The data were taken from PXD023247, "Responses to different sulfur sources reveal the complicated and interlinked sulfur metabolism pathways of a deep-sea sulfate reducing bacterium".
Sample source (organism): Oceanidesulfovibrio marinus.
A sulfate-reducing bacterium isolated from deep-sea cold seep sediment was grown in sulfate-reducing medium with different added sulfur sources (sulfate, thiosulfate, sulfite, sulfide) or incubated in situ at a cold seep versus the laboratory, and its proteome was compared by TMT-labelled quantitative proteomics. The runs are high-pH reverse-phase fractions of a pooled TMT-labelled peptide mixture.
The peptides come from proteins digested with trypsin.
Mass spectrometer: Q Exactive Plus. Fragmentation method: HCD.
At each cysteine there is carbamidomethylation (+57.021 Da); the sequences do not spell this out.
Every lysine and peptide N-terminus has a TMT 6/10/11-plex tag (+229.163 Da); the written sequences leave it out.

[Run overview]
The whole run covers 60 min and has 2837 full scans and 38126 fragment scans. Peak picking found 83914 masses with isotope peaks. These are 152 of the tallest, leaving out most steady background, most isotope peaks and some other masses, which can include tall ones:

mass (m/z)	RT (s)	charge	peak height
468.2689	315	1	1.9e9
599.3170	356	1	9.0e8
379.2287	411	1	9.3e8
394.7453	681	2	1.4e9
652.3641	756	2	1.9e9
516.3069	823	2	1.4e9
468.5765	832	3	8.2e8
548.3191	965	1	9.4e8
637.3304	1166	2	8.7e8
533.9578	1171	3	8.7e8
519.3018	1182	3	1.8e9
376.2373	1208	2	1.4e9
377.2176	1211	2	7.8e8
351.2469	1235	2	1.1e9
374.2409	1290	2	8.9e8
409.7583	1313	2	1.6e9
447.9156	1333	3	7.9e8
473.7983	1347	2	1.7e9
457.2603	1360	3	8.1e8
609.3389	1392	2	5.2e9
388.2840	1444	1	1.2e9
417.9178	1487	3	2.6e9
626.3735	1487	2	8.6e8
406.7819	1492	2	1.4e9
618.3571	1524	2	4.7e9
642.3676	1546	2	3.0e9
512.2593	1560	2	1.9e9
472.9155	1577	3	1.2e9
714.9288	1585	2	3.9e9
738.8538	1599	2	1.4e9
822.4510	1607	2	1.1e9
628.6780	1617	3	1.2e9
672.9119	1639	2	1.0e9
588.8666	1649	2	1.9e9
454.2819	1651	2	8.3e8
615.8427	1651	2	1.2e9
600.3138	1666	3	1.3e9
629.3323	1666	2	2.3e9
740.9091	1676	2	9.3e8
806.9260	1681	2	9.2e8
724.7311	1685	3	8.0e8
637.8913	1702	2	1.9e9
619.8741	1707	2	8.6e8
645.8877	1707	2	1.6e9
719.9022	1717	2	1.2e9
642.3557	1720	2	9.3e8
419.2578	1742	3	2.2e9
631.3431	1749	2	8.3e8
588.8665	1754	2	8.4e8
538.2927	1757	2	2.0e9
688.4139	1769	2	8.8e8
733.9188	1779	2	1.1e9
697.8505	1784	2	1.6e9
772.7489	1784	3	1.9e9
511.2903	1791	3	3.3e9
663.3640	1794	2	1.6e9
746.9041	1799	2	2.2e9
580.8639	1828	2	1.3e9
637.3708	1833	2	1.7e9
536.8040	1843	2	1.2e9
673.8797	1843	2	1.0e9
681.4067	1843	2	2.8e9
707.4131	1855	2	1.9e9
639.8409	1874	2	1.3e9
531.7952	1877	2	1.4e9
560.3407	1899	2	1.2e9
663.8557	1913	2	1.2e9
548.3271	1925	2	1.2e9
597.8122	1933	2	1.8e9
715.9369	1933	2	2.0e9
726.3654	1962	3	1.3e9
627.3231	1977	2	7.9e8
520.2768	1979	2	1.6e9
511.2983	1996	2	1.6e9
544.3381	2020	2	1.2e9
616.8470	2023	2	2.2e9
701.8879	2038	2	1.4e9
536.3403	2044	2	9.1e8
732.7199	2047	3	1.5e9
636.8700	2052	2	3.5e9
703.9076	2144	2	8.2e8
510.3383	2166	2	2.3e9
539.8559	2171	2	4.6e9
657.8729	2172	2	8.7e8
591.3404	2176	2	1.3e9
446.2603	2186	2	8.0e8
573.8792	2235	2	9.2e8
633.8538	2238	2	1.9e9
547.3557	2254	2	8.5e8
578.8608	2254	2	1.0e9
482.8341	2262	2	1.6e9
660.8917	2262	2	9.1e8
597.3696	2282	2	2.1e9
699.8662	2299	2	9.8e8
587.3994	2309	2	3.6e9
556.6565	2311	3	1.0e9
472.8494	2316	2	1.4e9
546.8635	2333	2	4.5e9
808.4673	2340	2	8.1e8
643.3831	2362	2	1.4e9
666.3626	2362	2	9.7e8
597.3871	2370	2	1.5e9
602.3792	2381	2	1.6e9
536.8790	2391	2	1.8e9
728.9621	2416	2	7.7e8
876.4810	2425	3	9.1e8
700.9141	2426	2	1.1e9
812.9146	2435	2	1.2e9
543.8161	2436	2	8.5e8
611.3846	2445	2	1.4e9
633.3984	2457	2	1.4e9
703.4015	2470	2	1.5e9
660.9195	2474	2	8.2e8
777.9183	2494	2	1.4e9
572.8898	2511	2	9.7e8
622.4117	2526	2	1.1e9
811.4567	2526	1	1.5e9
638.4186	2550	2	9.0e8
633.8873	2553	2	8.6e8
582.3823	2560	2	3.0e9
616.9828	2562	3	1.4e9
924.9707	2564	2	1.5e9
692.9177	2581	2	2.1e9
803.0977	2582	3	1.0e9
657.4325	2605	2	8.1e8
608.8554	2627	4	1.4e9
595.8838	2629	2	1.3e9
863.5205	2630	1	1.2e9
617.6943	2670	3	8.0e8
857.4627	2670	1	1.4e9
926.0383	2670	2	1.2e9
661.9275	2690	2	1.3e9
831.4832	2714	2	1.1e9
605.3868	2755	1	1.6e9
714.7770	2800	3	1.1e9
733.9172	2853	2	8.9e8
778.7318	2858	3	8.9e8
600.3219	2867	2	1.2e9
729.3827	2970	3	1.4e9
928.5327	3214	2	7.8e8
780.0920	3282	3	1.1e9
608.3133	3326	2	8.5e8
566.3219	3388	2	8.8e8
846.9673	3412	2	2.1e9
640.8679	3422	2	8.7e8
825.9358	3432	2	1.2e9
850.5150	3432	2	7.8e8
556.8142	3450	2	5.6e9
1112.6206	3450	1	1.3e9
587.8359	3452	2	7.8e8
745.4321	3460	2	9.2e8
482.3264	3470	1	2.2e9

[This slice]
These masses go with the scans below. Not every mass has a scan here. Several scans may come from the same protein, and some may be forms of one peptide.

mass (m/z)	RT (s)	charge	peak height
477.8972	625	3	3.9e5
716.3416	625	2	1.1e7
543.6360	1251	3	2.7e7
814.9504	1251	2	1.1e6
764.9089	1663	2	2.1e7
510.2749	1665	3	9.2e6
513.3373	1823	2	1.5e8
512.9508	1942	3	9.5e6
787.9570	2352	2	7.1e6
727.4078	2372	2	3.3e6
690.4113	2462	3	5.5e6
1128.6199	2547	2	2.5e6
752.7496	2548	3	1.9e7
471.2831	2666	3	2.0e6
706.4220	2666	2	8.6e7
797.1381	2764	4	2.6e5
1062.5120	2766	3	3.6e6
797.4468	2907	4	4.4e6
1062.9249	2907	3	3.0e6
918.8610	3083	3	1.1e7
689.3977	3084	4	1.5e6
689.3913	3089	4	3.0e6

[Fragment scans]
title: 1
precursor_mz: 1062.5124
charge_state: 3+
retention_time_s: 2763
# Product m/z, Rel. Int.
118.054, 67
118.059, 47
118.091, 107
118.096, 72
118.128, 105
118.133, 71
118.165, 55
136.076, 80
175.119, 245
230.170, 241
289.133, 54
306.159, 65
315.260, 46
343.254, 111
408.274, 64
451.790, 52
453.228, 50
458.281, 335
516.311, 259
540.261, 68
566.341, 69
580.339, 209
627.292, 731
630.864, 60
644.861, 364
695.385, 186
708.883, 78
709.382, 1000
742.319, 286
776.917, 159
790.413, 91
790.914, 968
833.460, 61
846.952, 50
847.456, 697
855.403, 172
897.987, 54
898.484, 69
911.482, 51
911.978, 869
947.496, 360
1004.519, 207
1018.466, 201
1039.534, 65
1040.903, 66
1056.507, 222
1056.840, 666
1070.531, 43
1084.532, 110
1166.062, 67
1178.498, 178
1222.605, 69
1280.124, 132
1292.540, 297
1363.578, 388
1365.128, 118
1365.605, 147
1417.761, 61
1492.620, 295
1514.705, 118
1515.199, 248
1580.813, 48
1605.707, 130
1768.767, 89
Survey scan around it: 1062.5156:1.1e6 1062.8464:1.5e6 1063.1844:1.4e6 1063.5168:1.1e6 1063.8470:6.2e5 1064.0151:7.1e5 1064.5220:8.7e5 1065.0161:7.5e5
Potential peptides: {"IDKSEQEEYLEANCYIDSSFMR": 0.99}
Fragment matches:
| m/z | ion |
|---|---|
| 709.382 | b8++ |
| 790.914 | b9++ |
| 911.978 | b11++ |
| 627.292 | y5 |
| 847.456 | b10++ |
| 1056.840 | precursor-NH3+++ |
| 1363.578 | y11 |
| 644.861 | b7++ |
| 947.496 | b12++ |
| 458.281 | b2 |
| 1292.540 | y10 |
| 1492.620 | y12 |
| 742.319 | y6 |
| 516.311 | b5++ |
| 175.119 | y1 |
| 230.170 | intact tag |
| 1056.507 | precursor-H2O+++ |
| 580.339 | b6++ |
| 1004.519 | b13++ |
| 1018.466 | y8 |
| 1178.498 | y9 |
| 855.403 | y7 |
| 1280.124 | b17++ |
| 1605.707 | y13 |
| 343.254 | b1 |
| 1084.532 | b14++ |
| 1768.767 | y14 |
| 136.076 | Y immonium |
| 1222.605 | b16++ |
| 540.261 | y4 |
| 1166.062 | b15++ |
| 306.159 | y2 |
| 408.274 | b3++ |
| 1417.761 | b8 |
| 289.133 | y2-NH3 |
| 451.790 | b4++ |
| 453.228 | y3 |
| 1580.813 | b9 |
| 315.260 | a1 |

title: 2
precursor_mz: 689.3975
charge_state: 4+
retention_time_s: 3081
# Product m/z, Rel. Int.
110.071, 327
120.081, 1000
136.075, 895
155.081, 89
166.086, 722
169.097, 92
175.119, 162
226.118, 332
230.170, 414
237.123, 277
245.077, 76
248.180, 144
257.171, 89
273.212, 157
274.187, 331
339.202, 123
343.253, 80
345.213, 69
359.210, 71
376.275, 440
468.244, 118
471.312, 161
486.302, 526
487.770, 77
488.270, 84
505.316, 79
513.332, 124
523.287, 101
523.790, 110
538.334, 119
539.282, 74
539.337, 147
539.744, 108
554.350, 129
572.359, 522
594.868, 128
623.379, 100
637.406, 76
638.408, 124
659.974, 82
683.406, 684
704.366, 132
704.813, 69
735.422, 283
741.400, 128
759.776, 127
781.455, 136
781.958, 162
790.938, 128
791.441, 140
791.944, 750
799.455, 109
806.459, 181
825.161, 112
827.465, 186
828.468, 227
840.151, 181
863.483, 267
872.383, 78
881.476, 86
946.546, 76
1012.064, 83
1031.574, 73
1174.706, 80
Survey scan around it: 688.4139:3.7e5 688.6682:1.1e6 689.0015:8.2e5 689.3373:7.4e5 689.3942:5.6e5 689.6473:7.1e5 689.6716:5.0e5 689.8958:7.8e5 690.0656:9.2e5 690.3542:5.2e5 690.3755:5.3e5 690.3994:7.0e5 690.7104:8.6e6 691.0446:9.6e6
Potential peptides: {"LQTYAGPALAEHVIKPQIEAF": 0.99}
Fragment matches:
| m/z | ion |
|---|---|
| 120.081 | F immonium |
| 136.075 | Y immonium |
| 166.086 | y1 |
| 572.359 | b3 |
| 230.170 | intact tag |
| 226.118 | int. PQ |
| 110.071 | H immonium |
| 735.422 | b4 |
| 237.123 | y2 |
| 863.483 | b6 |
| 806.459 | b5 |
| 840.151 | b19+++ |
| 471.312 | b2 |
| 791.441 | b13++ iso1 |
| 704.366 | y6 |
| 554.350 | b3-H2O |
| 790.938 | b13++ |
| 741.400 | b12++ |
| 339.202 | int. PQI |
| 468.244 | int. PQIE |
| 169.097 | int. PA |
| 155.081 | int. GP |
| 1174.706 | y8 |
| 343.253 | b1 |
| 946.546 | y15++ |
| 539.282 | int. PQIEA |
| 1031.574 | b8 |

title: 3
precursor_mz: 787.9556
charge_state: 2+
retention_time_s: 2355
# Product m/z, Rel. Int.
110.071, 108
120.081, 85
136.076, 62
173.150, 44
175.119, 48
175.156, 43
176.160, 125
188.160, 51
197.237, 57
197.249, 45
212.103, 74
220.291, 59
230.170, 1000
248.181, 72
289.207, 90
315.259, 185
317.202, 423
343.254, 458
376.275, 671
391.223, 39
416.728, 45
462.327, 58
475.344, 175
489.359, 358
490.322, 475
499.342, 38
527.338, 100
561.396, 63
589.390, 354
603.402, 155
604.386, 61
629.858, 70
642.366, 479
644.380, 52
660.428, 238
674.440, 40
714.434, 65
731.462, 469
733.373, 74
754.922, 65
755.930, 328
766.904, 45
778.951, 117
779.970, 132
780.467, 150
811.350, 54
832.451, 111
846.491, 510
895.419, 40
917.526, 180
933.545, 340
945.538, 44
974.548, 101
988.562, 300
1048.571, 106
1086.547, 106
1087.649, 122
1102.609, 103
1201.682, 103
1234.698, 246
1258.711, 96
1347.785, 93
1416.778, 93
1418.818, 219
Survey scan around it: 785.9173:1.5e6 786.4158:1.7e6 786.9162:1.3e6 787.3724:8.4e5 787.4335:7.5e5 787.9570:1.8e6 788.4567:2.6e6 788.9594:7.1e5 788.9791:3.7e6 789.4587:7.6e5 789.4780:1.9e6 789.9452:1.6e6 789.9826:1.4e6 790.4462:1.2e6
Potential peptides: {"SPIN(+0.98)SLEDLK": 0.99}
Fragment matches:
| m/z | ion |
|---|---|
| 230.170 | intact tag |
| 376.275 | y1 |
| 642.366 | b4 |
| 317.202 | b1 |
| 489.359 | y2 |
| 933.545 | y6 |
| 778.951 | precursor-H2O++ |
| 1048.571 | y7 |
| 1086.547 | b8 |
| 527.338 | b3 |
| 1258.711 | y9 |
| 289.207 | a1 |
| 629.858 | y9++ |
| 604.386 | y3 |
| 499.342 | a3 |

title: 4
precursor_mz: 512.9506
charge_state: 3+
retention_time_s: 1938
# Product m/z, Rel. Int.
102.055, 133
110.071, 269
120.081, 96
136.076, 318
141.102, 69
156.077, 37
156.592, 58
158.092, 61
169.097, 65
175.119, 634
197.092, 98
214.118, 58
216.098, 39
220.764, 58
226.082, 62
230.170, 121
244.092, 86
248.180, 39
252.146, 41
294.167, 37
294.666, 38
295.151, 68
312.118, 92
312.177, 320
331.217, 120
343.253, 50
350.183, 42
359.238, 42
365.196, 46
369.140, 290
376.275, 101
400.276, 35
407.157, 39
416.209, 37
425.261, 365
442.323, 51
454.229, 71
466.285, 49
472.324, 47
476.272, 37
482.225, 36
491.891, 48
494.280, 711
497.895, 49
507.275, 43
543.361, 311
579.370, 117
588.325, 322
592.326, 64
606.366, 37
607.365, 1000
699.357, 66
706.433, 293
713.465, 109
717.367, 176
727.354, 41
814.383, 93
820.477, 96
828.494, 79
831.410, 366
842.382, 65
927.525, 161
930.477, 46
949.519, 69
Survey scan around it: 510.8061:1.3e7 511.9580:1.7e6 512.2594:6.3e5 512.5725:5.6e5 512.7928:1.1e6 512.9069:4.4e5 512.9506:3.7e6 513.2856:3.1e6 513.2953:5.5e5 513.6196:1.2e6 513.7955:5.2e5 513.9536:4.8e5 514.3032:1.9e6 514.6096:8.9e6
Potential peptides: not identified

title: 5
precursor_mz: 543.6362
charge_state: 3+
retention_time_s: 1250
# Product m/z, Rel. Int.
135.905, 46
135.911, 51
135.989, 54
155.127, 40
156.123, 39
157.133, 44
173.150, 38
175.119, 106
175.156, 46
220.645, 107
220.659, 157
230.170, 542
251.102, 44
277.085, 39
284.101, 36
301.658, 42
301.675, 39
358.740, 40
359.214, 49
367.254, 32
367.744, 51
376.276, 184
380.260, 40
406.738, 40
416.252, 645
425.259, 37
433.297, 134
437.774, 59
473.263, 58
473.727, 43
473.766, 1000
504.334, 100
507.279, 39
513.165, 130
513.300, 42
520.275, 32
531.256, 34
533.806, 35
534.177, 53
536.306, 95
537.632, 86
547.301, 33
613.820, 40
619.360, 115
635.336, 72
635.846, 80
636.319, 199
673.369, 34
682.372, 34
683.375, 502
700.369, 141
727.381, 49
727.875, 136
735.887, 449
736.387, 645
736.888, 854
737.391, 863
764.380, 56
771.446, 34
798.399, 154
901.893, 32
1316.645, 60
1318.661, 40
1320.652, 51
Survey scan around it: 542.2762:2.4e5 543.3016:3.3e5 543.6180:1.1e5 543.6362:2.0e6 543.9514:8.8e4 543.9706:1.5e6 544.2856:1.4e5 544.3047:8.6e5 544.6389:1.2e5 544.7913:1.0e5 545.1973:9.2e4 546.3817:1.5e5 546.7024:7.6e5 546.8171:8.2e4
Potential peptides: {"EKDDFCK": 0.99}
Fragment matches:
| m/z | ion |
|---|---|
| 473.766 | b4++ |
| 416.252 | b3++ |
| 230.170 | intact tag |
| 683.375 | y3 |
| 376.276 | y1 |
| 798.399 | y4 |
| 536.306 | y2 |
| 537.632 | precursor-H2O+++ |
| 635.846 | y6++ |
| 359.214 | b1 |
| 358.740 | b2++ |
| 547.301 | b5++ |
Probably mixed in: NYQEM(+15.99)VDAGK (3+, m/z 543.62): y2 433.297, y3 504.334, b2 507.279, y4 619.360, b3 635.336, b4 764.380

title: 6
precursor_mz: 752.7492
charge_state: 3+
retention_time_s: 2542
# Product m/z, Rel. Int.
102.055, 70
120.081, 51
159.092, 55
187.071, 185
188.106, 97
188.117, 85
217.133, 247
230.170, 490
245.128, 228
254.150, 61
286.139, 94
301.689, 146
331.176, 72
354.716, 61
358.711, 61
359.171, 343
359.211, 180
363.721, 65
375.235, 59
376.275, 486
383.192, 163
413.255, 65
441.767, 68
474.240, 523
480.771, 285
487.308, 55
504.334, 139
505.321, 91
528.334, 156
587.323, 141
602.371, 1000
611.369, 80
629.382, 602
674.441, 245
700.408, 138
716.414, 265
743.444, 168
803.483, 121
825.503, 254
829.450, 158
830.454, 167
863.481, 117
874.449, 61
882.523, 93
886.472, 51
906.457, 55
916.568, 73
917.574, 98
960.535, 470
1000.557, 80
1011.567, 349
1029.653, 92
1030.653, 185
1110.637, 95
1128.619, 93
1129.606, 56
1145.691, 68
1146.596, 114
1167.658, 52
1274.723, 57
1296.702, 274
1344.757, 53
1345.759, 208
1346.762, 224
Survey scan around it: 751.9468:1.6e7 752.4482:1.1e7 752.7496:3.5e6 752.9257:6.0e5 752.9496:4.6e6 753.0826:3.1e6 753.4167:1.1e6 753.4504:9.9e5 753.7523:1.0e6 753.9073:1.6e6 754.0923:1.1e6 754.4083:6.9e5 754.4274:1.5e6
Potential peptides: {"QGLTPVGEVGEPFNPEK": 0.99}
Fragment matches:
| m/z | ion |
|---|---|
| 602.371 | y3 |
| 629.382 | b4 |
| 230.170 | intact tag |
| 376.275 | y1 |
| 960.535 | y6 |
| 1011.567 | b8 |
| 359.171 | int. PFN |
| 480.771 | y6++ |
| 1296.702 | b11 |
| 716.414 | y4 |
| 825.503 | b6 |
| 217.133 | int. PF-CO |
| 245.128 | int. PF |
| 187.071 | int. GE |
| 383.192 | int. PVGE |
| 528.334 | b3 |
| 301.689 | y3++ |
| 863.481 | y5 |
| 1146.596 | y8 |
| 1110.637 | b9 |
| 286.139 | int. VGE |
| 1128.619 | precursor++ |
| 882.523 | b7 |
| 505.321 | y2 |
| 611.369 | b4-H2O |
| 102.055 | E immonium |
| 358.711 | y4++ |
| 254.150 | int. PVG |
| 487.308 | y2-H2O |
| 1167.658 | b10 |
| 120.081 | F immonium |
Probably mixed in: EDILEGLQK (2+, m/z 751.95): b2 474.240, y2 504.334, b3 587.323, y4 674.441, b4 700.408, y5 803.483, b5 829.450, b6 886.472, y6 916.568, y7 1029.653

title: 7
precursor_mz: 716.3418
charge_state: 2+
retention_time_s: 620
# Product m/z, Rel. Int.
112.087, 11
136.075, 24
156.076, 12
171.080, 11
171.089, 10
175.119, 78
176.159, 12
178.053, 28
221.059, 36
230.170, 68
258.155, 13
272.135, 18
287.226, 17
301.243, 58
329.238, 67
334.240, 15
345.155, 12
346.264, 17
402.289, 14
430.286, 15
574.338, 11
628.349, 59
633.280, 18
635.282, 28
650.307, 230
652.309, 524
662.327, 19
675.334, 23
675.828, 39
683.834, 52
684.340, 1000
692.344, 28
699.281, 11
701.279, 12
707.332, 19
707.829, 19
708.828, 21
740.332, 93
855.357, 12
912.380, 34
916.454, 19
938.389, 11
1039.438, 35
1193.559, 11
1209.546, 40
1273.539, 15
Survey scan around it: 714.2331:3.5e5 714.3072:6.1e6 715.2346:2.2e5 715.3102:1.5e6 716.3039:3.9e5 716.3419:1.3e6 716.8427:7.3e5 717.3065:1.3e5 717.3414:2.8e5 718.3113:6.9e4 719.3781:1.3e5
Potential peptides: {"VTM(+15.99)DSSNYNR": 0.99}
Fragment matches:
| m/z | ion |
|---|---|
| 684.340 | precursor-CH4SO++ |
| 740.332 | y6 |
| 175.119 | y1 |
| 230.170 | intact tag |
| 329.238 | b1 |
| 628.349 | b4-CH4SO |
| 301.243 | a1 |
| 1039.438 | y9-CH4SO |
| 635.282 | y5-H2O |
| 692.344 | b4 |
| 136.075 | Y immonium |
| 707.829 | precursor-NH3++ |
| 707.332 | precursor-H2O++ |
| 916.454 | b7-CH4SO |
| 272.135 | y2-NH3 |
| 430.286 | b2 |
| 402.289 | a2 |
| 855.357 | y7 |
| 1193.559 | b9-CH4SO |
| 112.087 | R-NH3 immonium |
| 938.389 | y8-CH4SO |

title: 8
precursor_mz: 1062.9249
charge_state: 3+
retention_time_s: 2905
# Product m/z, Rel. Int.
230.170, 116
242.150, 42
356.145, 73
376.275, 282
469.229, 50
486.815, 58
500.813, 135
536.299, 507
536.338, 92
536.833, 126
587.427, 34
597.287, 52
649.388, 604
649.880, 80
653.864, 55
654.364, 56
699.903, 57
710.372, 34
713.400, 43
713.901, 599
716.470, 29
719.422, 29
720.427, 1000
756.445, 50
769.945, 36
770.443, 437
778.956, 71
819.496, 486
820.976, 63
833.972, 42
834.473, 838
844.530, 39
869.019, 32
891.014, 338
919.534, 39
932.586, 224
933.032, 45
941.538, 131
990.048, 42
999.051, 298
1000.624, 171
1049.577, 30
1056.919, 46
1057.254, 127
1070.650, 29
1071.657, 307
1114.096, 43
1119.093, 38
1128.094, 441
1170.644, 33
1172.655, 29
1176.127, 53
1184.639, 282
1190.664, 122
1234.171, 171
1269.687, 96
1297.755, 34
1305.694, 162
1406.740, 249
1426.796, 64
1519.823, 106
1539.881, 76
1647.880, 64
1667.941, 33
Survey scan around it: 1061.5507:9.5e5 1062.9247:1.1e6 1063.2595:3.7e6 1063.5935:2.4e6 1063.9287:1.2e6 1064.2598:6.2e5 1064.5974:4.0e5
Potential peptides: {"KEQGVAPEEIQLTDEELVALCK": 0.99}
Fragment matches:
| m/z | ion |
|---|---|
| 720.427 | y4 |
| 834.473 | b11++ |
| 649.388 | y3 |
| 713.901 | b9++ |
| 819.496 | y5 |
| 1128.094 | b16++ |
| 770.443 | b10++ |
| 891.014 | b12++ |
| 1071.657 | b6 |
| 999.051 | b14++ |
| 1184.639 | b17++ |
| 376.275 | y1 |
| 1406.740 | y10 |
| 932.586 | y6 |
| 1000.624 | b5 |
| 1234.171 | b18++ |
| 1305.694 | y9 |
| 500.813 | b5++ |
| 941.538 | b13++ |
| 1057.254 | precursor-NH3+++ |
| 1190.664 | y8 |
| 230.170 | intact tag |
| 1519.823 | y11 |
| 1269.687 | b19++ |
| 536.338 | b6++ |
| 1539.881 | b10 |
| 356.145 | int. PEE |
| 1426.796 | b9 |
| 1647.880 | y12 |
| 1176.127 | b17-NH3++ |
| 597.287 | int. PEEIQ |
| 469.229 | int. PEEI |
| 1056.919 | precursor-H2O+++ |
| 933.032 | b13-NH3++ |
| 990.048 | b14-H2O++ |
| 242.150 | int. IQ |
| 844.530 | b3 |
| 1119.093 | b16-H2O++ |
| 587.427 | b1 |
| 710.372 | int. PEEIQL |
| 1297.755 | b8 |
| 1667.941 | b11 |
| 716.470 | b2 |
| 1172.655 | y8-H2O |

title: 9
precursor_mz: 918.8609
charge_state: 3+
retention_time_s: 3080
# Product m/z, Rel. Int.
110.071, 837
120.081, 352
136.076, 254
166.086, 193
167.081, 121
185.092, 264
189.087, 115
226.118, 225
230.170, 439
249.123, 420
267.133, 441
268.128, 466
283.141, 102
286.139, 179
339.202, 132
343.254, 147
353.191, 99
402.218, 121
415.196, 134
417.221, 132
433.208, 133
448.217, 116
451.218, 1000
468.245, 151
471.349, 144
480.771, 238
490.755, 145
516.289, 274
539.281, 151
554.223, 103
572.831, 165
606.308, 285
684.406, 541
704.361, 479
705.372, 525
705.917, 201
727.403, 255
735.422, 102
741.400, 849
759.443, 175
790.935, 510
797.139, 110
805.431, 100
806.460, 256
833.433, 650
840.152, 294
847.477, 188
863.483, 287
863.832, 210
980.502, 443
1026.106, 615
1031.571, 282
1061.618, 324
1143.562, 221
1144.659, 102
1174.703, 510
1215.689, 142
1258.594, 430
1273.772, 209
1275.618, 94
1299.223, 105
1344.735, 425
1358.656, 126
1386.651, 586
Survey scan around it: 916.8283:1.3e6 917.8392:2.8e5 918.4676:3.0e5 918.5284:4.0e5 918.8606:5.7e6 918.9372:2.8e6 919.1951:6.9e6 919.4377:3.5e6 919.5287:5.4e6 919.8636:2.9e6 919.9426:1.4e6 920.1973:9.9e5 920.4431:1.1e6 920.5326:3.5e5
Same neutral mass as scan 2, at another charge and at about the same time. Shared peaks include scan 2's b5, b6, b8, b12++, b13++, y1, y6 and y8.
Potential peptides: {"LQTYAGPALAEHVIKPQIEAF": 0.99}
Fragment matches:
| m/z | ion |
|---|---|
| 741.400 | b12++ |
| 110.071 | H immonium |
| 1026.106 | b15++ |
| 790.935 | b13++ |
| 1174.703 | y8 |
| 704.361 | y6 |
| 230.170 | intact tag |
| 1344.735 | b11 |
| 120.081 | F immonium |
| 1061.618 | y7 |
| 863.483 | b6 |
| 1031.571 | b8 |
| 806.460 | b5 |
| 136.076 | Y immonium |
| 226.118 | int. AGP |
| 1273.772 | y9 |
| 705.917 | y10++ |
| 166.086 | y1 |
| 847.477 | b14++ |
| 468.245 | int. PQIE |
| 539.281 | int. PQIEA |
| 343.254 | b1 |
| 1215.689 | b10 |
| 339.202 | int. PQI |
| 735.422 | b4 |
| 1144.659 | b9 |

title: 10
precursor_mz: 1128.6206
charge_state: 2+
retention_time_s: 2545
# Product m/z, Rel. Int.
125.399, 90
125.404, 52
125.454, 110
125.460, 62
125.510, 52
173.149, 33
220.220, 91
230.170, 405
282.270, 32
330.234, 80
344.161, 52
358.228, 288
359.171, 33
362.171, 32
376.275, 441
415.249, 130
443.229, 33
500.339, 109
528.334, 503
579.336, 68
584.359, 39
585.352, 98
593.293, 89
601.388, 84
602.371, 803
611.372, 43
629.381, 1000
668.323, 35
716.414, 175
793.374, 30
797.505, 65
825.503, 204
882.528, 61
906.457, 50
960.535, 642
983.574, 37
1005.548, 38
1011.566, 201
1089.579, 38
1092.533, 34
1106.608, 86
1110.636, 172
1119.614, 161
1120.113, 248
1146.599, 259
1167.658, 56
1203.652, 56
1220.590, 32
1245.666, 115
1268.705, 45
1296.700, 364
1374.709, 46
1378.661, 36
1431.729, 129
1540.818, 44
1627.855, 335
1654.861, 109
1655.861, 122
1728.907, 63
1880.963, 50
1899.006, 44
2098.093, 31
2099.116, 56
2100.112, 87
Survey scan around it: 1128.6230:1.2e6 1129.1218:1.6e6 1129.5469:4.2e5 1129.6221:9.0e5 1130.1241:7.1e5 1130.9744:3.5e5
Same neutral mass as scan 6, at another charge and at about the same time. Recurring here: that scan's b9, b10, b11, y1, y3, y4, y6 and y8.
Potential peptides: {"QGLTPVGEVGEPFNPEK": 0.99}
Fragment matches:
| m/z | ion |
|---|---|
| 629.381 | b4 |
| 602.371 | y3 |
| 960.535 | y6 |
| 528.334 | b3 |
| 376.275 | y1 |
| 230.170 | intact tag |
| 1296.700 | b11 |
| 1627.855 | y13 |
| 358.228 | b1 |
| 1146.599 | y8 |
| 1120.113 | precursor-NH3++ |
| 825.503 | b6 |
| 1011.566 | b8 |
| 716.414 | y4 |
| 1110.636 | b9 |
| 1119.614 | precursor-H2O++ |
| 415.249 | b2 |
| 1431.729 | y11 |
| 1655.861 | b14 iso1 |
| 1245.666 | y9 |
| 1654.861 | b14 |
| 500.339 | a3 |
| 601.388 | a4 |
| 330.234 | a1 |
| 797.505 | a6 |
| 1728.907 | y14 |
| 882.528 | b7 |
| 1167.658 | b10 |
| 1880.963 | b16 |
| 1374.709 | y10 |
| 1268.705 | a11 |
| 1899.006 | y16 |
| 1540.818 | b13 |
| 611.372 | b4-H2O |
| 584.359 | y3-H2O |
| 1089.579 | y7 |
| 983.574 | a8 |
| 359.171 | int. PFN |

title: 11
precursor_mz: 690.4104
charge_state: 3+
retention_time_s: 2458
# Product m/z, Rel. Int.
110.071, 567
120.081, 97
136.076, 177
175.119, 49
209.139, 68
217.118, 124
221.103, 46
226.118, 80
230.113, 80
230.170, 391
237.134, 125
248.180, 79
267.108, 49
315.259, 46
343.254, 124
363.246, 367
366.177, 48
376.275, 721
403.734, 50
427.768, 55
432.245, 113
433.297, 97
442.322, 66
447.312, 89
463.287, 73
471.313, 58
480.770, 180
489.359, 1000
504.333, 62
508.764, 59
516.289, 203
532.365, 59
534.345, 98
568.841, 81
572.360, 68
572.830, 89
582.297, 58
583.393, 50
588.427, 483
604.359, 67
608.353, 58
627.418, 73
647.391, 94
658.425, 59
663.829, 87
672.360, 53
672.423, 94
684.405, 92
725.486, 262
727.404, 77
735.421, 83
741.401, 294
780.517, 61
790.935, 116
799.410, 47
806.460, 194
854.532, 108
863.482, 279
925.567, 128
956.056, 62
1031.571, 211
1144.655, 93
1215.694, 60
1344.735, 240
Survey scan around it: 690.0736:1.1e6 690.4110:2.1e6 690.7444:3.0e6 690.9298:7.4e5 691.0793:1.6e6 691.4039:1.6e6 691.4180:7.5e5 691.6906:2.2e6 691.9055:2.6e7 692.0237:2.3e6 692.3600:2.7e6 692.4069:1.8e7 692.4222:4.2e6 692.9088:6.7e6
Relative to scan 9, this peptide measures about 685.35 Da lighter. Shared peaks include that scan's b5, b6, b8, b9, b10, b11, b12++ and b13++. Moved by the same mass, divided by the ion's charge: that scan's y7 to 376.275 (y1 here), y8 to 489.359 (y2 here), y9 to 588.427 (y3 here), y10++ to 363.246 (y4++ here).
Potential peptides: {"LQTYAGPALAEHVIK": 0.99}
Fragment matches:
| m/z | ion |
|---|---|
| 489.359 | y2 |
| 376.275 | y1 |
| 110.071 | H immonium |
| 588.427 | y3 |
| 230.170 | intact tag |
| 363.246 | y4++ |
| 741.401 | b12++ |
| 863.482 | b6 |
| 725.486 | y4 |
| 1344.735 | b11 |
| 1031.571 | b8 |
| 806.460 | b5 |
| 136.076 | Y immonium |
| 925.567 | y6 |
| 237.134 | int. HV |
| 343.254 | b1 |
| 790.935 | b13++ |
| 854.532 | y5 |
| 1144.655 | b9 |
| 684.405 | precursor-H2O+++ |
| 735.421 | b4 |
| 230.113 | int. QT |
| 226.118 | int. AGP |
| 463.287 | y6++ |
| 209.139 | int. HV-CO |
| 572.360 | b3 |
| 1215.694 | b10 |
| 471.313 | b2 |
| 427.768 | y5++ |
| 267.108 | int. EH |
| 366.177 | int. EHV |
| 315.259 | a1 |

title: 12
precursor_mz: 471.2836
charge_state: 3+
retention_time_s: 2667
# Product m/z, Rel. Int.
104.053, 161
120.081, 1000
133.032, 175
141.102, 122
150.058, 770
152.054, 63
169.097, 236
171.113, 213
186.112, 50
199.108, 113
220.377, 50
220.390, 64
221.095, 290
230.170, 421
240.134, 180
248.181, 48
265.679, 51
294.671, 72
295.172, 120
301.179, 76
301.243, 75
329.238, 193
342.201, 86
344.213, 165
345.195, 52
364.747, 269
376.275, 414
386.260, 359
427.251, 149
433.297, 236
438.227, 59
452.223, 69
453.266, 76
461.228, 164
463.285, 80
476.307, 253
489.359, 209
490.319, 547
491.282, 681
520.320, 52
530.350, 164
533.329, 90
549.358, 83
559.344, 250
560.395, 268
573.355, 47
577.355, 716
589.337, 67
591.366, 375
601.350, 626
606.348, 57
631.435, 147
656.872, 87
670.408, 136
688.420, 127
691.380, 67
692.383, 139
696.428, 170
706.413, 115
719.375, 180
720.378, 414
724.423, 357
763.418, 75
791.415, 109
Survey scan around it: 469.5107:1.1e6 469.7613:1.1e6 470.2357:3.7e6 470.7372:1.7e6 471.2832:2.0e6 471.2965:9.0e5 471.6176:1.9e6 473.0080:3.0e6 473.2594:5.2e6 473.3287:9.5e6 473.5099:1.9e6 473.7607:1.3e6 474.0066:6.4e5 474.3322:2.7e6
Potential peptides: {"VFTFPTGGK": 0.99}
Fragment matches:
| m/z | ion |
|---|---|
| 120.081 | F immonium |
| 577.355 | b3 |
| 490.319 | y3 |
| 230.170 | intact tag |
| 376.275 | y1 |
| 591.366 | y4 |
| 724.423 | b4 |
| 476.307 | b2 |
| 559.344 | b3-H2O |
| 433.297 | y2 |
| 329.238 | b1 |
| 696.428 | a4 |
| 670.408 | y5-H2O |
| 688.420 | y5 |
| 706.413 | b4-H2O |
| 549.358 | a3 |
| 301.243 | a1 |
| 573.355 | y4-H2O |

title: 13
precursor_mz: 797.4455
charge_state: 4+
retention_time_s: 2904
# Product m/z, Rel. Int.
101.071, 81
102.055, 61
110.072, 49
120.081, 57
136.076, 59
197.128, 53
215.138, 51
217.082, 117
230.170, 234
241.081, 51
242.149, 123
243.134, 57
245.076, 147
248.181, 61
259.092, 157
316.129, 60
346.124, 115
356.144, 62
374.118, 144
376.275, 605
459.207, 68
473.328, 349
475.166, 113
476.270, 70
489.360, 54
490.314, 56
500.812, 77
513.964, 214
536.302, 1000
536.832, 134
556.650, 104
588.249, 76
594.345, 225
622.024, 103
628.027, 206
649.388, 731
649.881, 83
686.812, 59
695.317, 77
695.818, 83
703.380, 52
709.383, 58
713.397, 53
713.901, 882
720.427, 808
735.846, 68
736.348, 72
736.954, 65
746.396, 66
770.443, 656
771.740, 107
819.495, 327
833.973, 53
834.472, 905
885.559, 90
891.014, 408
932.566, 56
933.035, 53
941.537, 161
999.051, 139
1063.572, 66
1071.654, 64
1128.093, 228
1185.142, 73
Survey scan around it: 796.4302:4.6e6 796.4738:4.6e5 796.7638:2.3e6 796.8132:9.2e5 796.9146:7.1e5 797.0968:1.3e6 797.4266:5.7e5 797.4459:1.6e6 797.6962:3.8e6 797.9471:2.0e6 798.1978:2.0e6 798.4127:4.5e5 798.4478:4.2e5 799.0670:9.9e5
Same neutral mass as scan 8, at another charge and at about the same time. The peaks in common include scan 8's b12++, b13++, b14++, b16++, y1, y3, y4 and y5.
Potential peptides: {"KEQGVAPEEIQLTDEELVALCK": 0.99}
Fragment matches:
| m/z | ion |
|---|---|
| 536.302 | y2 |
| 834.472 | b11++ |
| 713.901 | b9++ |
| 720.427 | y4 |
| 649.388 | y3 |
| 770.443 | b10++ |
| 376.275 | y1 |
| 891.014 | b12++ |
| 819.495 | y5 |
| 230.170 | intact tag |
| 1128.093 | b16++ |
| 941.537 | b13++ |
| 259.092 | int. EE |
| 245.076 | int. DE |
| 374.118 | int. DEE |
| 999.051 | b14++ |
| 242.149 | int. IQ |
| 217.082 | int. TD |
| 346.124 | int. TDE |
| 475.166 | int. TDEE |
| 101.071 | Q immonium |
| 500.812 | b5++ |
| 459.207 | int. LTDE |
| 1063.572 | b15++ |
| 1071.654 | b6 |
| 356.144 | int. PEE |
| 102.055 | E immonium |
| 243.134 | int. EI |
| 197.128 | int. LT-H2O |
| 215.138 | int. LT |
| 241.081 | int. EE-H2O |

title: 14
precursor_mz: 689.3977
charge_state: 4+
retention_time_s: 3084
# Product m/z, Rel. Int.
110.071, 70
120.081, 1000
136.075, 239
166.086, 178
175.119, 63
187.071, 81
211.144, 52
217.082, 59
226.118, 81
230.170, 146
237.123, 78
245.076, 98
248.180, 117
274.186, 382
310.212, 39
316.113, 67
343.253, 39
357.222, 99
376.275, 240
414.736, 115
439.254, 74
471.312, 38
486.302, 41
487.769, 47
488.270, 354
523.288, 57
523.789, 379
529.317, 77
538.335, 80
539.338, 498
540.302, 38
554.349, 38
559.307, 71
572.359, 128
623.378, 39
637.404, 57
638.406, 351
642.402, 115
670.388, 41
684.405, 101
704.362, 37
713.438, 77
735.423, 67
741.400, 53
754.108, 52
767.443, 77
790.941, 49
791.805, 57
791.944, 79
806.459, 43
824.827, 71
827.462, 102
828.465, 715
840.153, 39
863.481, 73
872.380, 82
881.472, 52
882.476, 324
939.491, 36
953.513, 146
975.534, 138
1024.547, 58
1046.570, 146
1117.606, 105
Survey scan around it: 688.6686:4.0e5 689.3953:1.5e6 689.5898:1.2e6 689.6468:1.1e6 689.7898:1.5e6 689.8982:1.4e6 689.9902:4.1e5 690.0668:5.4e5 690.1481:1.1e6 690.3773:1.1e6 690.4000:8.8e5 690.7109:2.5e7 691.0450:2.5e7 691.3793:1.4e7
Same precursor as scan 2 and at about the same time. Shared peaks include that scan's b5, b6, b12++, b13++, b19+++, y1, y2 and y6.
Potential peptides: {"LQTYAGPALAEHVIKPQIEAF": 0.90}
Fragment matches:
| m/z | ion |
|---|---|
| 120.081 | F immonium |
| 136.075 | Y immonium |
| 166.086 | y1 |
| 230.170 | intact tag |
| 572.359 | b3 |
| 684.405 | b15+++ |
| 226.118 | int. AGP |
| 237.123 | y2 |
| 863.481 | b6 |
| 110.071 | H immonium |
| 735.423 | b4 |
| 741.400 | b12++ |
| 790.941 | b13++ |
| 806.459 | b5 |
| 840.153 | b19+++ |
| 343.253 | b1 |
| 471.312 | b2 |
| 554.349 | b3-H2O |
| 704.362 | y6 |

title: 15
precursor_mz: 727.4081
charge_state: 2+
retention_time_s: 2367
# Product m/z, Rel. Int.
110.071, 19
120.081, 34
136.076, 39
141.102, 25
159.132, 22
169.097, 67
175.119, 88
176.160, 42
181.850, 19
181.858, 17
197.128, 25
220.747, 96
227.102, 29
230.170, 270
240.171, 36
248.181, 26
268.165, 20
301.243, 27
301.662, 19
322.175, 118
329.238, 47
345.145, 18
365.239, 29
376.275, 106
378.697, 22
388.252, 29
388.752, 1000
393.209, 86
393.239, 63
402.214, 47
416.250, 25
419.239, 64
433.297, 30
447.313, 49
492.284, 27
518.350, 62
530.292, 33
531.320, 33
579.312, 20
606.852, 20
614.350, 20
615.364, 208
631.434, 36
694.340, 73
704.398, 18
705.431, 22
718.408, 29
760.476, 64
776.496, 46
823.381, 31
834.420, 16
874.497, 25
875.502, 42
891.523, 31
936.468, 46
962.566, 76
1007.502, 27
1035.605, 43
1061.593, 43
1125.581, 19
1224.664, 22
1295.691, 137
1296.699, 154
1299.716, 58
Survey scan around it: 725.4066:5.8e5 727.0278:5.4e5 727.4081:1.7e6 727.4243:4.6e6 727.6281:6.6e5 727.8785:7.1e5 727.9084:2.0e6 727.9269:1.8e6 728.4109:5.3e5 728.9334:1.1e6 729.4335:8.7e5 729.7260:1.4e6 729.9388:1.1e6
Potential peptides: {"YWDEIAAK": 0.99}
Fragment matches:
| m/z | ion |
|---|---|
| 230.170 | intact tag |
| 376.275 | y1 |
| 694.340 | b3 |
| 760.476 | y5 |
| 518.350 | y3 |
| 447.313 | y2 |
| 936.468 | b5 |
| 875.502 | y6 |
| 136.076 | Y immonium |
| 631.434 | y4 |
| 823.381 | b4 |
| 718.408 | precursor-H2O++ |
| 365.239 | a1 |
| 1007.502 | b6 |
| 579.312 | b2 |

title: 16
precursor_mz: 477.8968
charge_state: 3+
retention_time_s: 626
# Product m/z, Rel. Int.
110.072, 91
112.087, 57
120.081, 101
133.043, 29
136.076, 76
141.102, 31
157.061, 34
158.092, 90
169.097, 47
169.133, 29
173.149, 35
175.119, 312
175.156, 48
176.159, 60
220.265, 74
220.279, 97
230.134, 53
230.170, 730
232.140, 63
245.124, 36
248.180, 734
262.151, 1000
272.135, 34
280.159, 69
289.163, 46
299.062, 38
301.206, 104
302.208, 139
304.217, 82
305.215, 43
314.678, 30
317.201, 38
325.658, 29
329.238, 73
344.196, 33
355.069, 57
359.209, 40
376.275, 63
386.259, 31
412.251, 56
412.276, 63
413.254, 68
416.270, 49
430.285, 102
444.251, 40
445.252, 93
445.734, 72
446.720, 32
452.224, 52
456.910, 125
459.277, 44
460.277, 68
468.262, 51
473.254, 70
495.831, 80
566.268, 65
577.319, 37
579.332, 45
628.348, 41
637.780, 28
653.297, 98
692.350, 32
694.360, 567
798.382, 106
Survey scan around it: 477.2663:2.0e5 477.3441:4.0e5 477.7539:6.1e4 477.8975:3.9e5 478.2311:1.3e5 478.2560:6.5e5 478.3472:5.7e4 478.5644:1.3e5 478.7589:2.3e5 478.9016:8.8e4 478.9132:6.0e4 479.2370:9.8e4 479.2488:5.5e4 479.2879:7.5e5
Same neutral mass as scan 7, in a different charge state and at about the same time. Shared peaks include scan 7's b1, b2, b4 and y1.
Potential peptides: {"VTM(+15.99)DSSNYNR": 0.99}
Fragment matches:
| m/z | ion |
|---|---|
| 230.170 | intact tag |
| 175.119 | y1 |
| 430.285 | b2 |
| 653.297 | y5 |
| 158.092 | y1-NH3 |
| 136.076 | Y immonium |
| 329.238 | b1 |
| 566.268 | y4 |
| 412.276 | b2-H2O |
| 112.087 | R-NH3 immonium |
| 452.224 | y3 |
| 289.163 | y2 |
| 628.348 | b4-CH4SO |
| 577.319 | b3 |
| 272.135 | y2-NH3 |
| 692.350 | b4 |

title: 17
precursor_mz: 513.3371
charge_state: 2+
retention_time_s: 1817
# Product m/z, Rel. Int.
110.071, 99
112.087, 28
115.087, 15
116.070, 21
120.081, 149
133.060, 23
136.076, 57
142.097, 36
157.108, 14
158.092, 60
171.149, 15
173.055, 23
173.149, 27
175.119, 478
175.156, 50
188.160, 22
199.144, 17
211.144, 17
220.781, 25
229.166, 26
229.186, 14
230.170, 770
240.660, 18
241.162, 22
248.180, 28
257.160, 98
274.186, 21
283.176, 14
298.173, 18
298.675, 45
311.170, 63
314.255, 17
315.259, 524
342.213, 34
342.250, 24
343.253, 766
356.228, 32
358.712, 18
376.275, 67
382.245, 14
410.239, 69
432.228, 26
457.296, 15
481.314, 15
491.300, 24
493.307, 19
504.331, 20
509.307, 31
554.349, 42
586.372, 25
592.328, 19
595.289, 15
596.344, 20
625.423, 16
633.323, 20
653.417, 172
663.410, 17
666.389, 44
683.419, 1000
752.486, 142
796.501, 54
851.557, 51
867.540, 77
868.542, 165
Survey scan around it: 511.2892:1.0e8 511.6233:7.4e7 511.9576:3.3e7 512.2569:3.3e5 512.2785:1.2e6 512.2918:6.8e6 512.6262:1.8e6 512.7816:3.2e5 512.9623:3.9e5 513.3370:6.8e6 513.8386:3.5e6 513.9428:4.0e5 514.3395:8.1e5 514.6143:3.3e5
Potential peptides: {"IPGGVVVR": 0.99}
Fragment matches:
| m/z | ion |
|---|---|
| 683.419 | y7 |
| 230.170 | intact tag |
| 343.253 | b1 |
| 315.259 | a1 |
| 175.119 | y1 |
| 653.417 | b5 |
| 752.486 | b6 |
| 257.160 | y2-NH3 |
| 410.239 | int. PGGVV |
| 311.170 | int. PGGV |
| 158.092 | y1-NH3 |
| 851.557 | b7 |
| 666.389 | y7-NH3 |
| 554.349 | b4 |
| 342.213 | y7++ |
| 356.228 | y3-NH3 |
| 509.307 | int. PGGVVV |
| 112.087 | R-NH3 immonium |
| 586.372 | y6 |
| 274.186 | y2 |
| 504.331 | precursor-H2O++ |
| 199.144 | int. VV |
| 625.423 | a5 |
| 171.149 | int. VV-CO |
| 157.108 | y1-H2O |

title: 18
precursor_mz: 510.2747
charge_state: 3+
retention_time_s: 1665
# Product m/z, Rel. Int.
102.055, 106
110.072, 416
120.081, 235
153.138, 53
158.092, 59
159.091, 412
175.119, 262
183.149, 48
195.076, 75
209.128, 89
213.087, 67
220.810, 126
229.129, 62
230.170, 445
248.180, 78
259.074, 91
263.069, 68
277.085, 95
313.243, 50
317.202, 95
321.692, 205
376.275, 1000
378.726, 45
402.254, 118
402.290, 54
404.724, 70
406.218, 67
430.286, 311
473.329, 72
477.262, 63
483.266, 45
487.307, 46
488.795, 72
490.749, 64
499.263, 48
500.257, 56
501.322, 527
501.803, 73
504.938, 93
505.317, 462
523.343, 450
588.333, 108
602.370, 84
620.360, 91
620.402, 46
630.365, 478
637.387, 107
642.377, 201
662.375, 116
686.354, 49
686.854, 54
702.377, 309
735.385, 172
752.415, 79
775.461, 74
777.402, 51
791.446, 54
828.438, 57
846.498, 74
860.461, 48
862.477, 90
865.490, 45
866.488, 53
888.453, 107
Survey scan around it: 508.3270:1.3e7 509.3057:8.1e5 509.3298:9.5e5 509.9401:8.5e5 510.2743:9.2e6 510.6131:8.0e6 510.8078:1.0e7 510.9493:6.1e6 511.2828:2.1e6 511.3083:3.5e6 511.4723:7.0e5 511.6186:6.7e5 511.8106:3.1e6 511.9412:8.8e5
Potential peptides: {"SLAEM(+15.99)DNFK": 0.99}
Fragment matches:
| m/z | ion |
|---|---|
| 376.275 | y1 |
| 501.322 | b3 |
| 630.365 | b4 |
| 523.343 | y2 |
| 230.170 | intact tag |
| 430.286 | b2 |
| 120.081 | F immonium |
| 735.385 | y4-NH3 |
| 637.387 | y3 |
| 102.055 | E immonium |
| 317.202 | b1 |
| 620.360 | y3-NH3 |
| 602.370 | a4 |
| 752.415 | y4 |
| 473.329 | a3 |
| 402.290 | a2 |
| 777.402 | b5 |
Probably mixed in: TAWNWHEK (3+, m/z 510.61): b2 402.254, y2 505.317, b3 588.333, y3 642.377, b4 702.377, b5 888.453

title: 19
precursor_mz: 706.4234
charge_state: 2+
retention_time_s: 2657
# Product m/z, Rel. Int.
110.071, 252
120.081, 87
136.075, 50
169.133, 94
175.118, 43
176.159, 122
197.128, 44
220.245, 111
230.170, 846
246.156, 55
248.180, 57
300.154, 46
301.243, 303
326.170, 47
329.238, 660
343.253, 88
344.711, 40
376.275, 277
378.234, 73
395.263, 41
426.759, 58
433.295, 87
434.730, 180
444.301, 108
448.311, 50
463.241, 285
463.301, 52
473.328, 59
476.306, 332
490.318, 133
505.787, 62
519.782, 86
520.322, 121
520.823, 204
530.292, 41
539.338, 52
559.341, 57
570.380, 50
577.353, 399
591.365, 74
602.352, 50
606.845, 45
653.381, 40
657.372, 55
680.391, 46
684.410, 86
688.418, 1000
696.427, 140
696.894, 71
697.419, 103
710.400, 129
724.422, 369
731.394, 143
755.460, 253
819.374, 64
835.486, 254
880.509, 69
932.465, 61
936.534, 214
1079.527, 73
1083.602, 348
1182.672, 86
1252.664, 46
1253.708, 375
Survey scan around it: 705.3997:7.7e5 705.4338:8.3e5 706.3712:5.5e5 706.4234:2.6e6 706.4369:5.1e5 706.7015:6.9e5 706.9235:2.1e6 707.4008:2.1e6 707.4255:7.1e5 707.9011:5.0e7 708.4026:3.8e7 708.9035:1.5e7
The same neutral mass as scan 12, in a different charge state and at about the same time. Recurring here: that scan's b2, b3, b4, y1, y2, y3, y4 and y5.
Potential peptides: {"VFTFPTGGK": 0.99}
Fragment matches:
| m/z | ion |
|---|---|
| 688.418 | y5 |
| 230.170 | intact tag |
| 329.238 | b1 |
| 577.353 | b3 |
| 724.422 | b4 |
| 1083.602 | y8 |
| 476.306 | b2 |
| 301.243 | a1 |
| 376.275 | y1 |
| 835.486 | y6 |
| 936.534 | y7 |
| 696.427 | a4 |
| 490.318 | y3 |
| 697.419 | precursor-H2O++ |
| 120.081 | F immonium |
| 433.295 | y2 |
| 591.365 | y4 |
| 559.341 | b3-H2O |
| 448.311 | a2 |
| 344.711 | y5++ |

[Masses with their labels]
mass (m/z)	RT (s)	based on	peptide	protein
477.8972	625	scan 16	VTM(+15.99)DSSNYNR	C4-dicarboxylate ABC transporter (A0A6P1ZCY8)
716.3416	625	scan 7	VTM(+15.99)DSSNYNR	C4-dicarboxylate ABC transporter (A0A6P1ZCY8)
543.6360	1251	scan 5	EKDDFCK	grpE
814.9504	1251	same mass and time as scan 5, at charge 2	EKDDFCK	grpE
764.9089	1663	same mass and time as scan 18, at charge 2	SLAEM(+15.99)DNFK	grpE
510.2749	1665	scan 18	SLAEM(+15.99)DNFK	grpE
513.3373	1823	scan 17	IPGGVVVR	Aliphatic sulfonate ABC transporter (A0A6P1ZJ64)
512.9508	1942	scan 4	not assigned	-
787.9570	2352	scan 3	SPIN(+0.98)SLEDLK	C4-dicarboxylate ABC transporter (A0A6P1ZCY8)
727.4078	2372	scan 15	YWDEIAAK	C4-dicarboxylate ABC transporter (A0A6P1ZCY8)
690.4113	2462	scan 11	LQTYAGPALAEHVIK	C4-dicarboxylate ABC transporter (A0A6P1ZCY8)
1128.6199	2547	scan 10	QGLTPVGEVGEPFNPEK	grpE
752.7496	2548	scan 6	QGLTPVGEVGEPFNPEK	grpE
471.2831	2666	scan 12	VFTFPTGGK	C4-dicarboxylate ABC transporter (A0A6P1ZCY8)
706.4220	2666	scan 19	VFTFPTGGK	C4-dicarboxylate ABC transporter (A0A6P1ZCY8)
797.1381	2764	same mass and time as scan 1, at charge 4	IDKSEQEEYLEANCYIDSSFMR	Aliphatic sulfonate ABC transporter (A0A6P1ZJ64)
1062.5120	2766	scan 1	IDKSEQEEYLEANCYIDSSFMR	Aliphatic sulfonate ABC transporter (A0A6P1ZJ64)
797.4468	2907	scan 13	KEQGVAPEEIQLTDEELVALCK	grpE
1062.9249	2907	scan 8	KEQGVAPEEIQLTDEELVALCK	grpE
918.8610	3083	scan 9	LQTYAGPALAEHVIKPQIEAF	C4-dicarboxylate ABC transporter (A0A6P1ZCY8)
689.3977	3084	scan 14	LQTYAGPALAEHVIKPQIEAF	C4-dicarboxylate ABC transporter (A0A6P1ZCY8)
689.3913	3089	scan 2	LQTYAGPALAEHVIKPQIEAF	C4-dicarboxylate ABC transporter (A0A6P1ZCY8)

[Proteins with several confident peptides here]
- Scans 1 and 17: 2 peptides of Aliphatic sulfonate ABC transporter (DQK91_10350, A0A6P1ZJ64). These scans cover residues 218-225 and 320-341 of its 351 residues.
- Scans 2, 3, 7, 9, 11, 12, 14, 15, 16 and 19: 6 peptides of C4-dicarboxylate ABC transporter (DQK91_17960, A0A6P1ZCY8). These scans cover residues 40-60, 166-175, 179-187, 269-278 and 316-323 of its 352 residues.
- Scans 5, 6, 8, 10, 13 and 18: 4 peptides of Protein GrpE (grpE, A0A6P1ZE22). These scans cover residues 23-44, 64-72, 78-84 and 135-151 of its 195 residues.